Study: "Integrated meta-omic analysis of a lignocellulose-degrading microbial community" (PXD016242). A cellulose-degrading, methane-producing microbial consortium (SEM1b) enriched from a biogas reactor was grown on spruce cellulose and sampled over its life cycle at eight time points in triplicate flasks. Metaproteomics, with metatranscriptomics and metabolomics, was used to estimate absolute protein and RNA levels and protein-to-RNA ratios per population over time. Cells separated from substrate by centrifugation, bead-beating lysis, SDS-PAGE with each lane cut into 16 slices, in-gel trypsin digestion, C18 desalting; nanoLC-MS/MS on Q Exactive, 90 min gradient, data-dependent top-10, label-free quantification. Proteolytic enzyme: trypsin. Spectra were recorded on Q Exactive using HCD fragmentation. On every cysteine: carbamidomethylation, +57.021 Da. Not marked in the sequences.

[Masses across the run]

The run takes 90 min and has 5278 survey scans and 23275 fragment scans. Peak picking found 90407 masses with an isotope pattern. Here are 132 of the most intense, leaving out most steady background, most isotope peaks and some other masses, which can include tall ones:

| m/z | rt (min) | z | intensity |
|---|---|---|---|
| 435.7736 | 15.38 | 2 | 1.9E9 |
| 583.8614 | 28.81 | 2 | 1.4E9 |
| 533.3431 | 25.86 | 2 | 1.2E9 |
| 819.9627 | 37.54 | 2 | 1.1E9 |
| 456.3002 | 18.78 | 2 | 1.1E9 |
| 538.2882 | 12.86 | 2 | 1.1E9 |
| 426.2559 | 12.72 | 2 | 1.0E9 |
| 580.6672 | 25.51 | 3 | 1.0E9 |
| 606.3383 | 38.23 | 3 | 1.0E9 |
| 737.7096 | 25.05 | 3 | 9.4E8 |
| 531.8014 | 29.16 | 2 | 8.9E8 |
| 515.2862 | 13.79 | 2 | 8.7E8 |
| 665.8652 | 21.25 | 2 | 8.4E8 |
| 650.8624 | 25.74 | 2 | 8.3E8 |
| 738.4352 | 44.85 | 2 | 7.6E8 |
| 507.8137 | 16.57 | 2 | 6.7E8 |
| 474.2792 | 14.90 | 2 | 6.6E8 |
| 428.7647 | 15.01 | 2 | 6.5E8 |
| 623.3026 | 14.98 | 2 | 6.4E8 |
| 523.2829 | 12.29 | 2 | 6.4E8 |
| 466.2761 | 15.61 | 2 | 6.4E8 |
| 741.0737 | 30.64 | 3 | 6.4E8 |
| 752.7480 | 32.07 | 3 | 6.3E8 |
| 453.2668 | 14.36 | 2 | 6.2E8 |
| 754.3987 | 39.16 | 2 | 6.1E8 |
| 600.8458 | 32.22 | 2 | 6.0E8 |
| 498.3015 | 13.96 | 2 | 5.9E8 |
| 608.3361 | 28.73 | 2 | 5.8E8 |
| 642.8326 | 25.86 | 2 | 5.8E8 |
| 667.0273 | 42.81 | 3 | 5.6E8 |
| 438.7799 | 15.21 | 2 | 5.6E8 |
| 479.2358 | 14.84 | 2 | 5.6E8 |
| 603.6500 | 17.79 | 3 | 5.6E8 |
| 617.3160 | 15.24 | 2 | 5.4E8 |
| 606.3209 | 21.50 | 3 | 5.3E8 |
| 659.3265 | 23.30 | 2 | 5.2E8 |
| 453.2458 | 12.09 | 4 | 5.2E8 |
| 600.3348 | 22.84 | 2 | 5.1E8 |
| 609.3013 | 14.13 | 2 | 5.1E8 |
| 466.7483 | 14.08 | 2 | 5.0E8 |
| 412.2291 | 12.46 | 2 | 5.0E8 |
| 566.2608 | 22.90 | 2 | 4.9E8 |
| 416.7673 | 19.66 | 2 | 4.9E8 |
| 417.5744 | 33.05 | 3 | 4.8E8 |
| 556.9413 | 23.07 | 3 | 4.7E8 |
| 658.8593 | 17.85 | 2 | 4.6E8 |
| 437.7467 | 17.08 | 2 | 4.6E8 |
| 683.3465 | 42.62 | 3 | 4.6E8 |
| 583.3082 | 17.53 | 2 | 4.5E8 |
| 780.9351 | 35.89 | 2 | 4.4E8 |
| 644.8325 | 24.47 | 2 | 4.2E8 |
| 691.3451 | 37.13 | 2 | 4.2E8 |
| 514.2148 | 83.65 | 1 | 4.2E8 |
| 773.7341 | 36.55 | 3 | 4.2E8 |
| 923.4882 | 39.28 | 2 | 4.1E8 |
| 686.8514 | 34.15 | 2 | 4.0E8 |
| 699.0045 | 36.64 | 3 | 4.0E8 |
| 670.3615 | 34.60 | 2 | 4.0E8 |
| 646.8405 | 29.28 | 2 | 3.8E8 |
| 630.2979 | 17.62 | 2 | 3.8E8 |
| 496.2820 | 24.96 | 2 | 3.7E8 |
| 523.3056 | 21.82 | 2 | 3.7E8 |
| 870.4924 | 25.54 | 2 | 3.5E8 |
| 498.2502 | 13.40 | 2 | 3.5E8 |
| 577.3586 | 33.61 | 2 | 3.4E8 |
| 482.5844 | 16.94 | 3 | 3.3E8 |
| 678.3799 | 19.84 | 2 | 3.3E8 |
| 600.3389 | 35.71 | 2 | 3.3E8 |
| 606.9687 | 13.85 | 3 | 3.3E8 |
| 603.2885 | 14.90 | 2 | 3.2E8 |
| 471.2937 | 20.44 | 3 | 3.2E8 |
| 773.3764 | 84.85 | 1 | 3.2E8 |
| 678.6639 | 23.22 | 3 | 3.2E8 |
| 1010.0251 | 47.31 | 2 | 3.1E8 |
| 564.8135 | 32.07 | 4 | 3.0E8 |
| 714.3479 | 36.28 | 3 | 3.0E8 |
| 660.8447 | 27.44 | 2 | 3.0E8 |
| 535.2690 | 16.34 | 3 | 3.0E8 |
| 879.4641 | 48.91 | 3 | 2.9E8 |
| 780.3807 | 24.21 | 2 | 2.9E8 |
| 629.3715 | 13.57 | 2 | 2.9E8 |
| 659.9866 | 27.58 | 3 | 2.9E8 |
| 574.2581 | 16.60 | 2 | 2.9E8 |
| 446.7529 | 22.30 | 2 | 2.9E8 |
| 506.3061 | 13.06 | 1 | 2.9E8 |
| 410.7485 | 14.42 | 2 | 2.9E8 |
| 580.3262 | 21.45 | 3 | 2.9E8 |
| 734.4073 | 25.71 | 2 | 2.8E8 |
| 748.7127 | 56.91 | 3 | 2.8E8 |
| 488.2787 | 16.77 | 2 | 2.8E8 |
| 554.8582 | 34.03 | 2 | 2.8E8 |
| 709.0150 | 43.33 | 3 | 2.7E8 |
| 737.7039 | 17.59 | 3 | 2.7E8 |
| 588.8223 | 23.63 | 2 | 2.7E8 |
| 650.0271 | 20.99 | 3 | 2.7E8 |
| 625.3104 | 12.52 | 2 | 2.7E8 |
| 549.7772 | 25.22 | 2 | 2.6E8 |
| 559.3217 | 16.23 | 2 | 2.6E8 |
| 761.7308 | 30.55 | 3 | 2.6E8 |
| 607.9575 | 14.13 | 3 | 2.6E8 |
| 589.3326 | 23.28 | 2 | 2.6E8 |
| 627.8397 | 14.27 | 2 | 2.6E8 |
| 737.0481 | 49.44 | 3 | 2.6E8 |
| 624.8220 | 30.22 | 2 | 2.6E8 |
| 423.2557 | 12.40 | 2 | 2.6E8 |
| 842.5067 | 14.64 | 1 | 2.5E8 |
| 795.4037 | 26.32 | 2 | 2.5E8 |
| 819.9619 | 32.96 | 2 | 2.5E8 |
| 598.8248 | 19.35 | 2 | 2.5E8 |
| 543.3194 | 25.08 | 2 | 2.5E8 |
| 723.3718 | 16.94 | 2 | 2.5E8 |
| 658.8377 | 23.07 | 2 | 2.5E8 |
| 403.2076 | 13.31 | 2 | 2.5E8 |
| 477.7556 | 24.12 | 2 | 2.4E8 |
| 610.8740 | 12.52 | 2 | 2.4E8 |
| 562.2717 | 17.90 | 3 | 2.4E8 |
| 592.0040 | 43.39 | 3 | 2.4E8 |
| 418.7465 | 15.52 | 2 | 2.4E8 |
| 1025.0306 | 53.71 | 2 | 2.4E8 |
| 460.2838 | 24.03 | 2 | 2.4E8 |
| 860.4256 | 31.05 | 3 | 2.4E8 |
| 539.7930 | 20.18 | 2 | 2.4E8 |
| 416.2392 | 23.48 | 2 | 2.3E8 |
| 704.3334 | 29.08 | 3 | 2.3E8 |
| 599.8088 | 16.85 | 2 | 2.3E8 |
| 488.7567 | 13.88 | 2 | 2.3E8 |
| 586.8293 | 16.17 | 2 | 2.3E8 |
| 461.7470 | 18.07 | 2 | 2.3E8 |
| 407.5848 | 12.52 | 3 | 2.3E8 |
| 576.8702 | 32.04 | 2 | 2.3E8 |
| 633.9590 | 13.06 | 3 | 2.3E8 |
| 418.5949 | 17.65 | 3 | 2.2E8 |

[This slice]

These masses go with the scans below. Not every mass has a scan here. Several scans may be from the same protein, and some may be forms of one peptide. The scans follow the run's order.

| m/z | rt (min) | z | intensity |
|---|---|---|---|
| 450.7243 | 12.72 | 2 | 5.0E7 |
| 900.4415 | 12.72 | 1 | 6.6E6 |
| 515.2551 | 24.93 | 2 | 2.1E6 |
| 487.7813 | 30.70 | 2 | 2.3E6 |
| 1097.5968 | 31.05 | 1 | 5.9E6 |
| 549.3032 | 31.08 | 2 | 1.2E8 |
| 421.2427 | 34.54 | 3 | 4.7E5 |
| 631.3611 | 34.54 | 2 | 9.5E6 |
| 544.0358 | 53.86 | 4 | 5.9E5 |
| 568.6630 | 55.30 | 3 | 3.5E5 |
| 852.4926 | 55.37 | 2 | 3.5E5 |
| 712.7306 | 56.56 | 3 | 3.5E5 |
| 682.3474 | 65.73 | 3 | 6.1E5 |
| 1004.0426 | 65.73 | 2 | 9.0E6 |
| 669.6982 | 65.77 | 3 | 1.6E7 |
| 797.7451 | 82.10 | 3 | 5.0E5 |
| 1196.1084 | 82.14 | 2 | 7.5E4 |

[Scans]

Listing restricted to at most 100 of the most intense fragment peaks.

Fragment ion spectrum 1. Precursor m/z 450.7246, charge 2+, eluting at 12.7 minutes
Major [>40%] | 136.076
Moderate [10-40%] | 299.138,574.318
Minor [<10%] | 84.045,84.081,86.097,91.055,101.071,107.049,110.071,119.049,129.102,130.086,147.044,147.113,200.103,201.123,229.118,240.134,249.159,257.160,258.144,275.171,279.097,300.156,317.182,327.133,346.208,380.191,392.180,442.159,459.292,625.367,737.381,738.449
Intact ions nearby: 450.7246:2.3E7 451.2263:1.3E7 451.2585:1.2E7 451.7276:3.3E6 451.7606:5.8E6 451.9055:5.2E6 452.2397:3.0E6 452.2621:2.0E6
Hits: {"YYDLAQK": "very high"}
Source protein: O-acetylhomoserine/O-acetylserine sulfhydrylase (Cthe_1842, A3DGI4, Acetivibrio thermocellus)
Fragment assignments: 84.05 imm Q-NH3, 84.08 imm K-NH3, 86.10 imm L/I, 101.07 imm Q, 129.10 y1-H2O, 130.09 y1-NH3, 136.08 imm Y, 147.11 y1, 200.10 internal-AQ, 201.12 internal-DL-CO, 229.12 internal-DL, 257.16 y2-H2O, 258.14 y2-NH3, 275.17 y2, 279.10 internal-YD, 299.14 a2, 300.16 internal-DLA, 327.13 b2, 346.21 y3, 392.18 internal-YDL, 442.16 b3, 459.29 y4, 574.32 y5, 737.38 y6

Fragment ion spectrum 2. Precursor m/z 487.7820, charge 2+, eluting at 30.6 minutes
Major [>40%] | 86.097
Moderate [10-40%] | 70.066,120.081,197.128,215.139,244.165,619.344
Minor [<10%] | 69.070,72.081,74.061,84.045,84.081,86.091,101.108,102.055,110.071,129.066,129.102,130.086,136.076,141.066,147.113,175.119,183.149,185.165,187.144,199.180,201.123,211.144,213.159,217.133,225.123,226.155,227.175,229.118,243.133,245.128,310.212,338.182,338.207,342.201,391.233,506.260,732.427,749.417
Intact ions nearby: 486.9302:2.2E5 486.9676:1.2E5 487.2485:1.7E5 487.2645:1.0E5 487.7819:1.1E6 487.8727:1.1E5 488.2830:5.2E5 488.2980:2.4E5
Hits: {"ELILDFPK": "very high"}
Source protein: ATP phosphoribosyltransferase regulatory subunit (hisZ, A3DJE9, Acetivibrio thermocellus)
Fragment assignments: 70.07 imm P, 84.05 imm E-H2O, 84.08 imm K-NH3, 86.10 imm L/I, 101.11 imm K, 102.06 a1, 120.08 imm F, 129.10 y1-H2O, 130.09 y1-NH3, 147.11 y1, 199.18 internal-LI-CO, 201.12 internal-LD-CO, 215.14 a2, 217.13 internal-FP-CO, 225.12 b2-H2O, 226.16 y2-H2O, 227.18 internal-LI, 229.12 internal-LD, 243.13 b2, 244.17 y2, 245.13 internal-FP, 338.21 b3-H2O, 342.20 internal-ILD, 391.23 y3, 506.26 y4, 619.34 y5, 732.43 y6

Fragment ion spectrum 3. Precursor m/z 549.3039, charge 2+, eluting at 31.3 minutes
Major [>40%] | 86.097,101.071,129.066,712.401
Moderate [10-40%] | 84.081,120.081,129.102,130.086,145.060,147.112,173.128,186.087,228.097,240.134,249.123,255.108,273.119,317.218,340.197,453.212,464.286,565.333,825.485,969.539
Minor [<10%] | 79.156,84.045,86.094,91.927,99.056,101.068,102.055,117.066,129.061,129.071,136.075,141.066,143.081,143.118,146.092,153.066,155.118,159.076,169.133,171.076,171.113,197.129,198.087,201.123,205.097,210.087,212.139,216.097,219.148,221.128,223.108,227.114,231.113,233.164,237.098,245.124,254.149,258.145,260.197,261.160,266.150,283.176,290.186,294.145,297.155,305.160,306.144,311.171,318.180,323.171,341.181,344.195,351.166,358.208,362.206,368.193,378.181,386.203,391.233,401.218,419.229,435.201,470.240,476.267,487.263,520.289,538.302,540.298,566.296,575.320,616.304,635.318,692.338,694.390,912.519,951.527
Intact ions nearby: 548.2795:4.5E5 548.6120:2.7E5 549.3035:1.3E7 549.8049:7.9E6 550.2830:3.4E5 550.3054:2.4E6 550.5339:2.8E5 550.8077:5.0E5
Hits: {"GAGSIFTFGIK": "very high"}
Source protein: O-acetylhomoserine/O-acetylserine sulfhydrylase (Cthe_1842, A3DGI4, Acetivibrio thermocellus)
Fragment assignments: 84.08 imm K-NH3, 86.10 imm L/I, 101.07 a2, 117.07 internal-GS-CO, 120.08 imm F, 129.07 b2, 129.10 y1-H2O, 130.09 y1-NH3, 143.12 internal-GI-CO, 145.06 internal-GS, 147.11 y1, 171.11 internal-GI, 173.13 internal-SI-CO, 186.09 b3, 198.09 internal-AGS-H2O, 201.12 internal-SI, 205.10 internal-FG, 216.10 internal-AGS, 221.13 internal-FT-CO, 231.11 internal-FT-H2O, 233.16 internal-IF-CO, 240.13 internal-GSI-H2O, 245.12 a4, 249.12 internal-FT, 255.11 b4-H2O, 258.15 internal-GSI, 260.20 y2, 261.16 internal-IF, 273.12 b4, 306.14 internal-TFG, 317.22 y3, 318.18 internal-FGI, 344.20 internal-IFT-H2O, 358.21 a5, 362.21 internal-IFT, 368.19 b5-H2O, 386.20 b5, 419.23 internal-TFGI, 453.21 internal-FTFG, 464.29 y4, 476.27 y9-H2O^2+, 540.30 p-H2O^2+, 565.33 y5, 616.30 b7-H2O, 694.39 y6-H2O, 712.40 y6, 825.49 y7, 912.52 y8, 951.53 y9-H2O, 969.54 y9

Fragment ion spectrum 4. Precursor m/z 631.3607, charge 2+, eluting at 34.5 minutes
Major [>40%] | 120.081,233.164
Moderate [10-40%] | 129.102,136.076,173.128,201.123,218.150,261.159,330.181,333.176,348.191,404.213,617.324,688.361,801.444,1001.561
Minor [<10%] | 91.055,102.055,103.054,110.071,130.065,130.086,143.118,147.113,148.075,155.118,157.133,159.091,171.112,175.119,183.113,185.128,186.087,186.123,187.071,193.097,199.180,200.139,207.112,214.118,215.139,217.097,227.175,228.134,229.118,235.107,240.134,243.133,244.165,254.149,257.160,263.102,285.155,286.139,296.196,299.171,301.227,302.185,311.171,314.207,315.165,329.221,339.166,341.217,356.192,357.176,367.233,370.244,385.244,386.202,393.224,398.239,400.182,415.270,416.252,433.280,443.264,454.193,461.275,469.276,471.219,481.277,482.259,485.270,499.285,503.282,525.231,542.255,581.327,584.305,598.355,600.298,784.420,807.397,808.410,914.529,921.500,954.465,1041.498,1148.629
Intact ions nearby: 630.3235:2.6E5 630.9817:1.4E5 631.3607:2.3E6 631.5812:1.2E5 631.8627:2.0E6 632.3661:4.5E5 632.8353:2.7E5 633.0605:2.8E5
Hits: {"IFSLLANVADAK": "high", "LFSLLANVADAK": "very low"}
These differ only by I and L, which have the same mass.
Source protein: O-acetylhomoserine/O-acetylserine sulfhydrylase (Cthe_1842, A3DGI4, Acetivibrio thermocellus)
Fragment assignments, assuming the first: 120.08 imm F, 129.10 y1-H2O, 130.09 y1-NH3, 143.12 internal-VA-CO, 147.11 y1, 157.13 internal-LA-CO, 171.11 internal-VA, 185.13 internal-LA, 186.09 internal-AN, 186.12 internal-NV-CO, 187.07 internal-AD, 199.18 internal-LL-CO, 200.14 y2-H2O, 201.12 y2-NH3, 207.11 internal-FS-CO, 214.12 internal-NV, 217.10 internal-FS-H2O, 218.15 y2, 227.18 internal-LL, 233.16 a2, 235.11 internal-FS, 261.16 b2, 285.16 internal-ANV, 286.14 internal-VAD, 296.20 internal-SLL-H2O, 299.17 internal-LAN, 314.21 internal-SLL, 315.17 y3-H2O, 330.18 b3-H2O, 333.18 y3, 348.19 b3, 356.19 internal-ANVA, 357.18 internal-VADA, 385.24 internal-SLLA, 386.20 y4-H2O, 398.24 internal-LANV, 400.18 internal-NVAD, 404.21 y4, 433.28 a4, 443.26 b4-H2O, 461.28 b4, 485.27 y5-H2O, 503.28 y5, 600.30 y6-NH3, 617.32 y6, 688.36 y7, 784.42 y8-NH3, 801.44 y8, 914.53 y9, 1001.56 y10, 1148.63 y11

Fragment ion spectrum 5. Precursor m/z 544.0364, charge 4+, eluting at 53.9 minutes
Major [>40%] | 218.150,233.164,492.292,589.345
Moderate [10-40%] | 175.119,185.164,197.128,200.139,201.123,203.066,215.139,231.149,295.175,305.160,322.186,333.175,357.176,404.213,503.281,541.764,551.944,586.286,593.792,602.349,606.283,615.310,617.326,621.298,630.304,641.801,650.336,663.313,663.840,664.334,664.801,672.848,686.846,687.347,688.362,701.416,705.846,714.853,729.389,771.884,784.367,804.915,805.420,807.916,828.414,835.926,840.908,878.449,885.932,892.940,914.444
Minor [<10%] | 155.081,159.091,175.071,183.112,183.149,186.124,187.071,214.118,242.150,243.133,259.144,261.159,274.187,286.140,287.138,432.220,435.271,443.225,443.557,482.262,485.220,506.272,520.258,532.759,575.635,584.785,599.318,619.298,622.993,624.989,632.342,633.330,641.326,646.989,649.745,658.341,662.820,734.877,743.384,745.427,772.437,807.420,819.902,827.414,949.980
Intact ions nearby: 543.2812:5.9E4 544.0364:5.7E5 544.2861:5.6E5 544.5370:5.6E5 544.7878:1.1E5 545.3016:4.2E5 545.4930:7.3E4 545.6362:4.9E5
Hits: no confident match

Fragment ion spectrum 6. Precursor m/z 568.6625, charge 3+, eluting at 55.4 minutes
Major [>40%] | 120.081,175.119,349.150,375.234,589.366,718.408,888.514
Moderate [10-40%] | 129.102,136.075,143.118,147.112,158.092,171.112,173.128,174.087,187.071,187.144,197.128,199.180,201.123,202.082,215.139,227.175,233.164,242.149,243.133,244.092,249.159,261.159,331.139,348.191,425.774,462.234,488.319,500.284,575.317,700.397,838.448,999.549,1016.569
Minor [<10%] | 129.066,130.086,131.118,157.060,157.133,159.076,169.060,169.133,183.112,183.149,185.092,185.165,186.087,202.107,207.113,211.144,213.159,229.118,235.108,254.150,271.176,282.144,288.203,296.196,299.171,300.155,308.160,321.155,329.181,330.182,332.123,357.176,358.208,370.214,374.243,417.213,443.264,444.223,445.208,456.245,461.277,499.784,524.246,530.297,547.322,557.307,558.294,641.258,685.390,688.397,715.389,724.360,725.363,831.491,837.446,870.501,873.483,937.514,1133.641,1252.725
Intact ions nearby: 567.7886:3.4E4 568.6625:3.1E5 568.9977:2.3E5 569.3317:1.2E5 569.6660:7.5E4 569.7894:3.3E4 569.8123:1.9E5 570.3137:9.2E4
Hits: {"NSFLLLQGLETLSLR": "very high"}
Source protein: O-acetylhomoserine/O-acetylserine sulfhydrylase (Cthe_1842, A3DGI4, Acetivibrio thermocellus)
Fragment assignments: 120.08 imm F, 143.12 internal-GL-CO, 158.09 y1-NH3, 171.11 internal-GL, 173.13 internal-LS-CO, 174.09 a2, 175.12 y1, 183.11 internal-LS-H2O, 186.09 internal-QG, 187.14 internal-TL-CO, 197.13 internal-TL-H2O, 199.18 internal-LL-CO, 201.12 internal-LS, 202.08 b2, 207.11 internal-SF-CO, 215.14 internal-TL, 227.18 internal-LL, 233.16 internal-FL-CO, 235.11 internal-SF, 242.15 internal-LQ, 243.13 internal-LE, 261.16 internal-FL, 271.18 y2-NH3, 282.14 internal-GLE-H2O, 288.20 y2, 299.17 internal-LQG, 300.16 internal-GLE, 321.16 a3, 330.18 internal-SFL-H2O, 331.14 b3-H2O, 332.12 b3-NH3, 348.19 internal-SFL, 349.15 b3, 358.21 y3-NH3, 374.24 internal-FLL, 375.23 y3, 444.22 b4-H2O, 445.21 b4-NH3, 461.28 internal-SFLL, 462.23 b4, 488.32 y4, 499.78 y9-H2O^2+, 500.28 y9-H2O^2+ iso1, 547.32 a5, 557.31 b5-H2O, 558.29 b5-NH3, 575.32 b5, 589.37 y5, 688.40 b6, 700.40 y6-H2O, 718.41 y6, 831.49 y7, 870.50 y8-H2O, 873.48 b8, 888.51 y8, 999.55 y9-NH3, 1016.57 y9

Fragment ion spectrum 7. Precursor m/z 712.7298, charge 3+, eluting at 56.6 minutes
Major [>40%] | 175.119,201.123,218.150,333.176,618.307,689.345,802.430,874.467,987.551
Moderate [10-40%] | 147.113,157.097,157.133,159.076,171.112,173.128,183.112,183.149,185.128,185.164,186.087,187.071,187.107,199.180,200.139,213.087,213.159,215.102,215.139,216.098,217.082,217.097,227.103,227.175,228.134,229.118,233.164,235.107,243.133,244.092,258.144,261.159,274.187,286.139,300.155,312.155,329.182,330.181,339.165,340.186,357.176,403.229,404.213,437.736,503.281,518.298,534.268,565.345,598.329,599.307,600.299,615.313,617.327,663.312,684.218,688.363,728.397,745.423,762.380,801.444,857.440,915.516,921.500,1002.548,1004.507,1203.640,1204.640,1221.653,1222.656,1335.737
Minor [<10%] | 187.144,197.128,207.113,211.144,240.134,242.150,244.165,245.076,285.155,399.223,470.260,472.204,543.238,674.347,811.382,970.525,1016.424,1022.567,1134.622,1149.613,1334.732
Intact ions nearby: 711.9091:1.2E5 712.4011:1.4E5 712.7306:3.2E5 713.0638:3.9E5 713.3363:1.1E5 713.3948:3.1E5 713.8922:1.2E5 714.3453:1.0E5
Compared with scan 4, this peptide measures about 874.46 Da heavier. Shared peaks include scan 4's y1, y2, y3, y4 and y5.
Hits: {"KFIENLEIFSLLAN(+0.98)VADAK": "high"}
Source protein: O-acetylhomoserine/O-acetylserine sulfhydrylase (Cthe_1842, A3DGI4, Acetivibrio thermocellus)
Fragment assignments: 147.11 y1, 157.13 internal-LA-CO, 159.08 internal-AN(+0.98)-CO, 171.11 internal-VA, 185.13 internal-LA, 187.07 internal-AN(+0.98), 187.11 internal-N(+0.98)V-CO, 199.18 internal-LL-CO, 200.14 y2-H2O, 201.12 y2-NH3, 207.11 internal-FS-CO, 215.10 internal-N(+0.98)V, 215.14 internal-IE-CO, 216.10 internal-EN-CO, 217.10 internal-FS-H2O, 218.15 y2, 227.18 internal-LL, 228.13 internal-NL, 233.16 internal-FI-CO, 235.11 internal-FS, 243.13 internal-IE, 244.09 internal-EN, 261.16 internal-FI, 286.14 internal-AN(+0.98)V, 300.16 internal-LAN(+0.98), 333.18 y3, 339.17 internal-IEN-H2O, 357.18 internal-IEN, 399.22 internal-LAN(+0.98)V, 404.21 y4, 437.74 b7^2+, 470.26 internal-IENL, 503.28 y5, 518.30 b4, 600.30 y6-H2O, 615.31 b5-NH3, 618.31 y6, 689.35 y7, 728.40 b6-NH3, 745.42 b6, 802.43 y8, 857.44 b7-NH3, 874.47 b7, 915.52 y9, 970.53 b8-NH3, 987.55 b8, 1002.55 y10, 1134.62 b9, 1149.61 y11, 1203.64 b10-H2O, 1204.64 b10-H2O iso1, 1221.65 b10, 1222.66 b10 iso1, 1334.73 b11, 1335.74 b11 iso1

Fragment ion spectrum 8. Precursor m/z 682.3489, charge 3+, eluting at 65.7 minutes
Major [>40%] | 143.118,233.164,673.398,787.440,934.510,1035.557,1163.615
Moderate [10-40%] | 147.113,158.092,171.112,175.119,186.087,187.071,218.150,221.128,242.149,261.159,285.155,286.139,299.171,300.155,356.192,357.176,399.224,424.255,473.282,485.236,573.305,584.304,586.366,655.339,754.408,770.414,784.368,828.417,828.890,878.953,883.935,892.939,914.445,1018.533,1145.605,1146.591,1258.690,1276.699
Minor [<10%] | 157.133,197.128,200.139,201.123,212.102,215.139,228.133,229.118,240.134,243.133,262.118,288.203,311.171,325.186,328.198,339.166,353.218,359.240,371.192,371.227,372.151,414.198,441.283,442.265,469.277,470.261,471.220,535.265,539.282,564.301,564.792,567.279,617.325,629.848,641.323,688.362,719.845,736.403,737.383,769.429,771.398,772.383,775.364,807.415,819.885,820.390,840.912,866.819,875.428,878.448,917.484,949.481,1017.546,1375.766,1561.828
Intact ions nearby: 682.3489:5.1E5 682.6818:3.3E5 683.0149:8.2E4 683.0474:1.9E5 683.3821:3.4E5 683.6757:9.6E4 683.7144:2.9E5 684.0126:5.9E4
Hits: {"FIENLEIFSLLANVADAK + a potassium ion in place of a proton (+37.956 Da) (site open)": "low"}
Source protein: O-acetylhomoserine/O-acetylserine sulfhydrylase (Cthe_1842, A3DGI4, Acetivibrio thermocellus), if the peptide is right
Fragment assignments: 147.11 y1, 200.14 y2-H2O, 201.12 y2-NH3, 218.15 y2, 233.16 a2, 261.16 b2, 300.16 y6-H2O^2+, 617.33 b5, 688.36 y7, 771.40 y14^2+, 828.42 y15^2+, 883.94 y16-H2O^2+, 892.94 y16^2+, 949.48 y17^2+

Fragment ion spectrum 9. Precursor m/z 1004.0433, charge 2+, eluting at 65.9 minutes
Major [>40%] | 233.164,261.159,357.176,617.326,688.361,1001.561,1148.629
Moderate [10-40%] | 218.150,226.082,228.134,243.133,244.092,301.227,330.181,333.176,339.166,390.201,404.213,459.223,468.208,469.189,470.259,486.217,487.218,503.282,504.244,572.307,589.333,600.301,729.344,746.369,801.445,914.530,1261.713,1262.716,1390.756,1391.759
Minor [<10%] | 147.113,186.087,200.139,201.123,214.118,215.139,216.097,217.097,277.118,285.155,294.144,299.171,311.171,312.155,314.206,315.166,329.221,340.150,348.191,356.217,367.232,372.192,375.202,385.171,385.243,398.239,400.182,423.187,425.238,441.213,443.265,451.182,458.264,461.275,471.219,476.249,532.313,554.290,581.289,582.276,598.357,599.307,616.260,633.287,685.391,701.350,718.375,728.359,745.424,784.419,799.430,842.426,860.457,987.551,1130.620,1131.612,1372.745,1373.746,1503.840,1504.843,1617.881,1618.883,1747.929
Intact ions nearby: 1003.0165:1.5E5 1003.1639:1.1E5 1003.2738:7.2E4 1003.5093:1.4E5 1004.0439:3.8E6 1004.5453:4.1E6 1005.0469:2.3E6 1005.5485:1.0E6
Relative to scan 4, the neutral mass is about 745.37 Da heavier. The peaks in common include that scan's y3, y4, y5, y7, y8, y9, y10 and y11.
Hits: {"FIENLEIFSLLANVADAK": "very high"}
Source protein: O-acetylhomoserine/O-acetylserine sulfhydrylase (Cthe_1842, A3DGI4, Acetivibrio thermocellus)
Fragment assignments: 147.11 y1, 186.09 internal-AN, 200.14 y2-H2O, 201.12 y2-NH3, 214.12 internal-NV, 215.14 internal-IE-CO, 216.10 internal-EN-CO, 218.15 y2, 226.08 internal-EN-H2O, 228.13 internal-NL, 233.16 a2, 243.13 internal-IE, 244.09 internal-EN, 261.16 b2, 285.16 internal-ANV, 299.17 internal-LAN, 314.21 internal-SLL, 315.17 y3-H2O, 330.18 internal-IFS-H2O, 333.18 y3, 339.17 internal-IEN-H2O, 348.19 internal-IFS, 356.22 internal-LEI, 357.18 internal-IEN, 372.19 b3-H2O, 385.24 internal-SLLA, 390.20 b3, 398.24 internal-LANV, 400.18 internal-NVAD, 404.21 y4, 461.28 internal-IFSL, 470.26 internal-IENL, 476.25 a4, 486.22 internal-ENLE, 487.22 b4-NH3, 503.28 y5, 504.24 b4, 589.33 a5, 600.30 b5-NH3, 617.33 b5, 688.36 y7, 718.38 a6, 728.36 b6-H2O, 729.34 b6-NH3, 746.37 b6, 784.42 y8-NH3, 801.45 y8, 842.43 b7-NH3, 914.53 y9, 1001.56 y10, 1130.62 y11-H2O, 1131.61 y11-NH3, 1148.63 y11, 1261.71 y12, 1262.72 y12 iso1, 1372.75 b12-H2O, 1373.75 b12-H2O iso1, 1390.76 b12, 1391.76 b12 iso1, 1503.84 y14, 1504.84 y14 iso1, 1617.88 y15, 1618.88 y15 iso1

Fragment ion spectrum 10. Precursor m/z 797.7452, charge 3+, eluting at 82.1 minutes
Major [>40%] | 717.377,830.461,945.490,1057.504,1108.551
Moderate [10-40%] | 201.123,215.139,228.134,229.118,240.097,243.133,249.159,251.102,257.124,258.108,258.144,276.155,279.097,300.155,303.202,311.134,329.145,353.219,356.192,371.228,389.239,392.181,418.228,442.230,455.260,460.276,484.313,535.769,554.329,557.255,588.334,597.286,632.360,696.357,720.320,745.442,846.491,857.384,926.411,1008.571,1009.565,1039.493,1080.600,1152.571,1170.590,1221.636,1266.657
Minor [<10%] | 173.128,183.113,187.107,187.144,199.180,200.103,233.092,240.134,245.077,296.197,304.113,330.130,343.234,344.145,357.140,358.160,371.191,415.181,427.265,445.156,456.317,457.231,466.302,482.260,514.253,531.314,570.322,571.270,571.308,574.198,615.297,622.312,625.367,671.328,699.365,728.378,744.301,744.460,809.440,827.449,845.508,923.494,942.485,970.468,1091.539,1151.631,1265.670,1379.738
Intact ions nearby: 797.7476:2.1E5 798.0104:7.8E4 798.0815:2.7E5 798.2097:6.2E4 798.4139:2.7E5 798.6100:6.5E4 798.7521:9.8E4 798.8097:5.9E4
Hits: {"LSIGIEDVDDLIYDIEQALEK": "very high"}
Source protein: O-acetylhomoserine/O-acetylserine sulfhydrylase (Cthe_1842, A3DGI4, Acetivibrio thermocellus)
Fragment assignments: 173.13 a2, 183.11 b2-H2O, 200.10 internal-QA, 201.12 b2, 215.14 internal-IE-CO, 229.12 internal-DL, 240.10 internal-EQ-H2O, 243.13 internal-IE, 245.08 internal-ED, 251.10 internal-YD-CO, 258.11 internal-EQ, 258.14 y2-H2O, 276.16 y2, 279.10 internal-YD, 296.20 b3-H2O, 300.16 internal-GIE, 311.13 internal-EQA-H2O, 329.15 internal-EQA, 330.13 internal-DVD, 343.23 a4, 344.15 internal-EDV, 353.22 b4-H2O, 358.16 internal-IED, 371.19 internal-IEQ, 371.23 b4, 389.24 y3, 392.18 internal-IYD, 415.18 internal-GIED, 442.23 internal-IEQA, 445.16 internal-DVDD, 456.32 a5, 457.23 internal-IEDV, 460.28 y4, 466.30 b5-H2O, 484.31 b5, 570.32 y5-H2O, 571.31 y5-NH3, 588.33 y5, 699.37 y6-H2O, 717.38 y6, 728.38 b7, 809.44 b8-H2O, 827.45 b8, 830.46 y7, 942.49 b9, 945.49 y8, 1057.50 b10, 1108.55 y9, 1152.57 b11-H2O, 1170.59 b11, 1221.64 y10, 1265.67 b12-H2O

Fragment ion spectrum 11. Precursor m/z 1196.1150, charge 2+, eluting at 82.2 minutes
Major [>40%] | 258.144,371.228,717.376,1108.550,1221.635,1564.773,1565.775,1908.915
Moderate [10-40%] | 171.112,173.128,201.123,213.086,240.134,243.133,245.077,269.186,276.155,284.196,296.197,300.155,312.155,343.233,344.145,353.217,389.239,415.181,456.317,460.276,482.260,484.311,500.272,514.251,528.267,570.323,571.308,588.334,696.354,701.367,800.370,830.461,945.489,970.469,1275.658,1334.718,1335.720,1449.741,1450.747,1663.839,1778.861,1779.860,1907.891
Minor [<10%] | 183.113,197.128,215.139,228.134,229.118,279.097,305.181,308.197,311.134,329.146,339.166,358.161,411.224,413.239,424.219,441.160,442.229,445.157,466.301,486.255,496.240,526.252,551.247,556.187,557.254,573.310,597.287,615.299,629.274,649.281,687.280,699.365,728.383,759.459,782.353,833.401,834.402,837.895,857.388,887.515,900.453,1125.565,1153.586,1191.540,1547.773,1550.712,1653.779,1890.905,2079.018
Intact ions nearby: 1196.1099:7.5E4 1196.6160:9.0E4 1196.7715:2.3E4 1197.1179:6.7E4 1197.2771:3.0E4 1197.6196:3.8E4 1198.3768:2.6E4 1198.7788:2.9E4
The same neutral mass as scan 10, at another charge and at about the same time. Recurring here: scan 10's y3, y4, y5, y6, y7, y8, y9 and y10.
Hits: {"LSIGIEDVDDLIYDIEQALEK": "very high"}
Source protein: O-acetylhomoserine/O-acetylserine sulfhydrylase (Cthe_1842, A3DGI4, Acetivibrio thermocellus)
Fragment assignments: 171.11 internal-IG, 173.13 a2, 183.11 b2-H2O, 201.12 b2, 215.14 internal-IE-CO, 229.12 internal-DL, 243.13 internal-IE, 245.08 internal-ED, 258.14 y2-H2O, 276.16 y2, 279.10 internal-YD, 284.20 internal-IGI, 296.20 b3-H2O, 300.16 internal-GIE, 311.13 internal-EQA-H2O, 329.15 internal-EQA, 343.23 a4, 344.15 internal-EDV, 353.22 b4-H2O, 358.16 internal-IED, 371.23 b4, 389.24 y3, 413.24 internal-IGIE, 415.18 internal-GIED, 442.23 internal-IEQA, 445.16 internal-DVDD, 456.32 a5, 460.28 y4, 466.30 b5-H2O, 484.31 b5, 570.32 y5-H2O, 571.31 y5-NH3, 588.33 y5, 699.37 y6-H2O, 717.38 y6, 728.38 b7, 830.46 y7, 945.49 y8, 1108.55 y9, 1221.64 y10, 1334.72 y11, 1335.72 y11 iso1, 1449.74 y12, 1564.77 y13, 1565.78 y13 iso1, 1663.84 y14, 1778.86 y15, 1779.86 y15 iso1

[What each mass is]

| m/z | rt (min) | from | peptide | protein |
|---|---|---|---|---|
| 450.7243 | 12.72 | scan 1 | YYDLAQK | O-acetylhomoserine/O-acetylserine sulfhydrylase (A3DGI4) |
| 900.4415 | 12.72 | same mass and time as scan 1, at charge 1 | YYDLAQK | O-acetylhomoserine/O-acetylserine sulfhydrylase (A3DGI4) |
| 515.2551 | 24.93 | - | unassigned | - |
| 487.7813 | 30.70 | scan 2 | ELILDFPK | hisZ |
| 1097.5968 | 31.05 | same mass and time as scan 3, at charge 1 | GAGSIFTFGIK | O-acetylhomoserine/O-acetylserine sulfhydrylase (A3DGI4) |
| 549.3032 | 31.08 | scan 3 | GAGSIFTFGIK | O-acetylhomoserine/O-acetylserine sulfhydrylase (A3DGI4) |
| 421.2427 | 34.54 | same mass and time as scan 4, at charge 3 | IFSLLANVADAK | O-acetylhomoserine/O-acetylserine sulfhydrylase (A3DGI4) |
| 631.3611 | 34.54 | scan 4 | IFSLLANVADAK | O-acetylhomoserine/O-acetylserine sulfhydrylase (A3DGI4) |
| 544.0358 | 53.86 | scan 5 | unassigned | - |
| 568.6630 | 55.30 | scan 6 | NSFLLLQGLETLSLR | O-acetylhomoserine/O-acetylserine sulfhydrylase (A3DGI4) |
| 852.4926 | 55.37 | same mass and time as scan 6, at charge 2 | NSFLLLQGLETLSLR | O-acetylhomoserine/O-acetylserine sulfhydrylase (A3DGI4) |
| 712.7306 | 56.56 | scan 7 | KFIENLEIFSLLAN(+0.98)VADAK | O-acetylhomoserine/O-acetylserine sulfhydrylase (A3DGI4) |
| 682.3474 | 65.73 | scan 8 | FIENLEIFSLLANVADAK + a potassium ion in place of a proton (+37.956 Da) (site open) (only a guess) | O-acetylhomoserine/O-acetylserine sulfhydrylase (A3DGI4), if the peptide is right |
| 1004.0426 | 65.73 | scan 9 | FIENLEIFSLLANVADAK | O-acetylhomoserine/O-acetylserine sulfhydrylase (A3DGI4) |
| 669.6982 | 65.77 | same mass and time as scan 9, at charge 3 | FIENLEIFSLLANVADAK | O-acetylhomoserine/O-acetylserine sulfhydrylase (A3DGI4) |
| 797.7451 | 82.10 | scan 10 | LSIGIEDVDDLIYDIEQALEK | O-acetylhomoserine/O-acetylserine sulfhydrylase (A3DGI4) |
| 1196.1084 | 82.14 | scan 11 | LSIGIEDVDDLIYDIEQALEK | O-acetylhomoserine/O-acetylserine sulfhydrylase (A3DGI4) |

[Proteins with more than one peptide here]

- Scans 1, 3, 4, 6, 7, 9, 10 and 11: 7 peptides of O-acetylhomoserine/O-acetylserine sulfhydrylase (Cthe_1842, A3DGI4, Acetivibrio thermocellus). These scans cover residues 280-294, 328-334, 339-349, 357-375 and 406-426 of its 430 residues. Scan 8 may belong here too.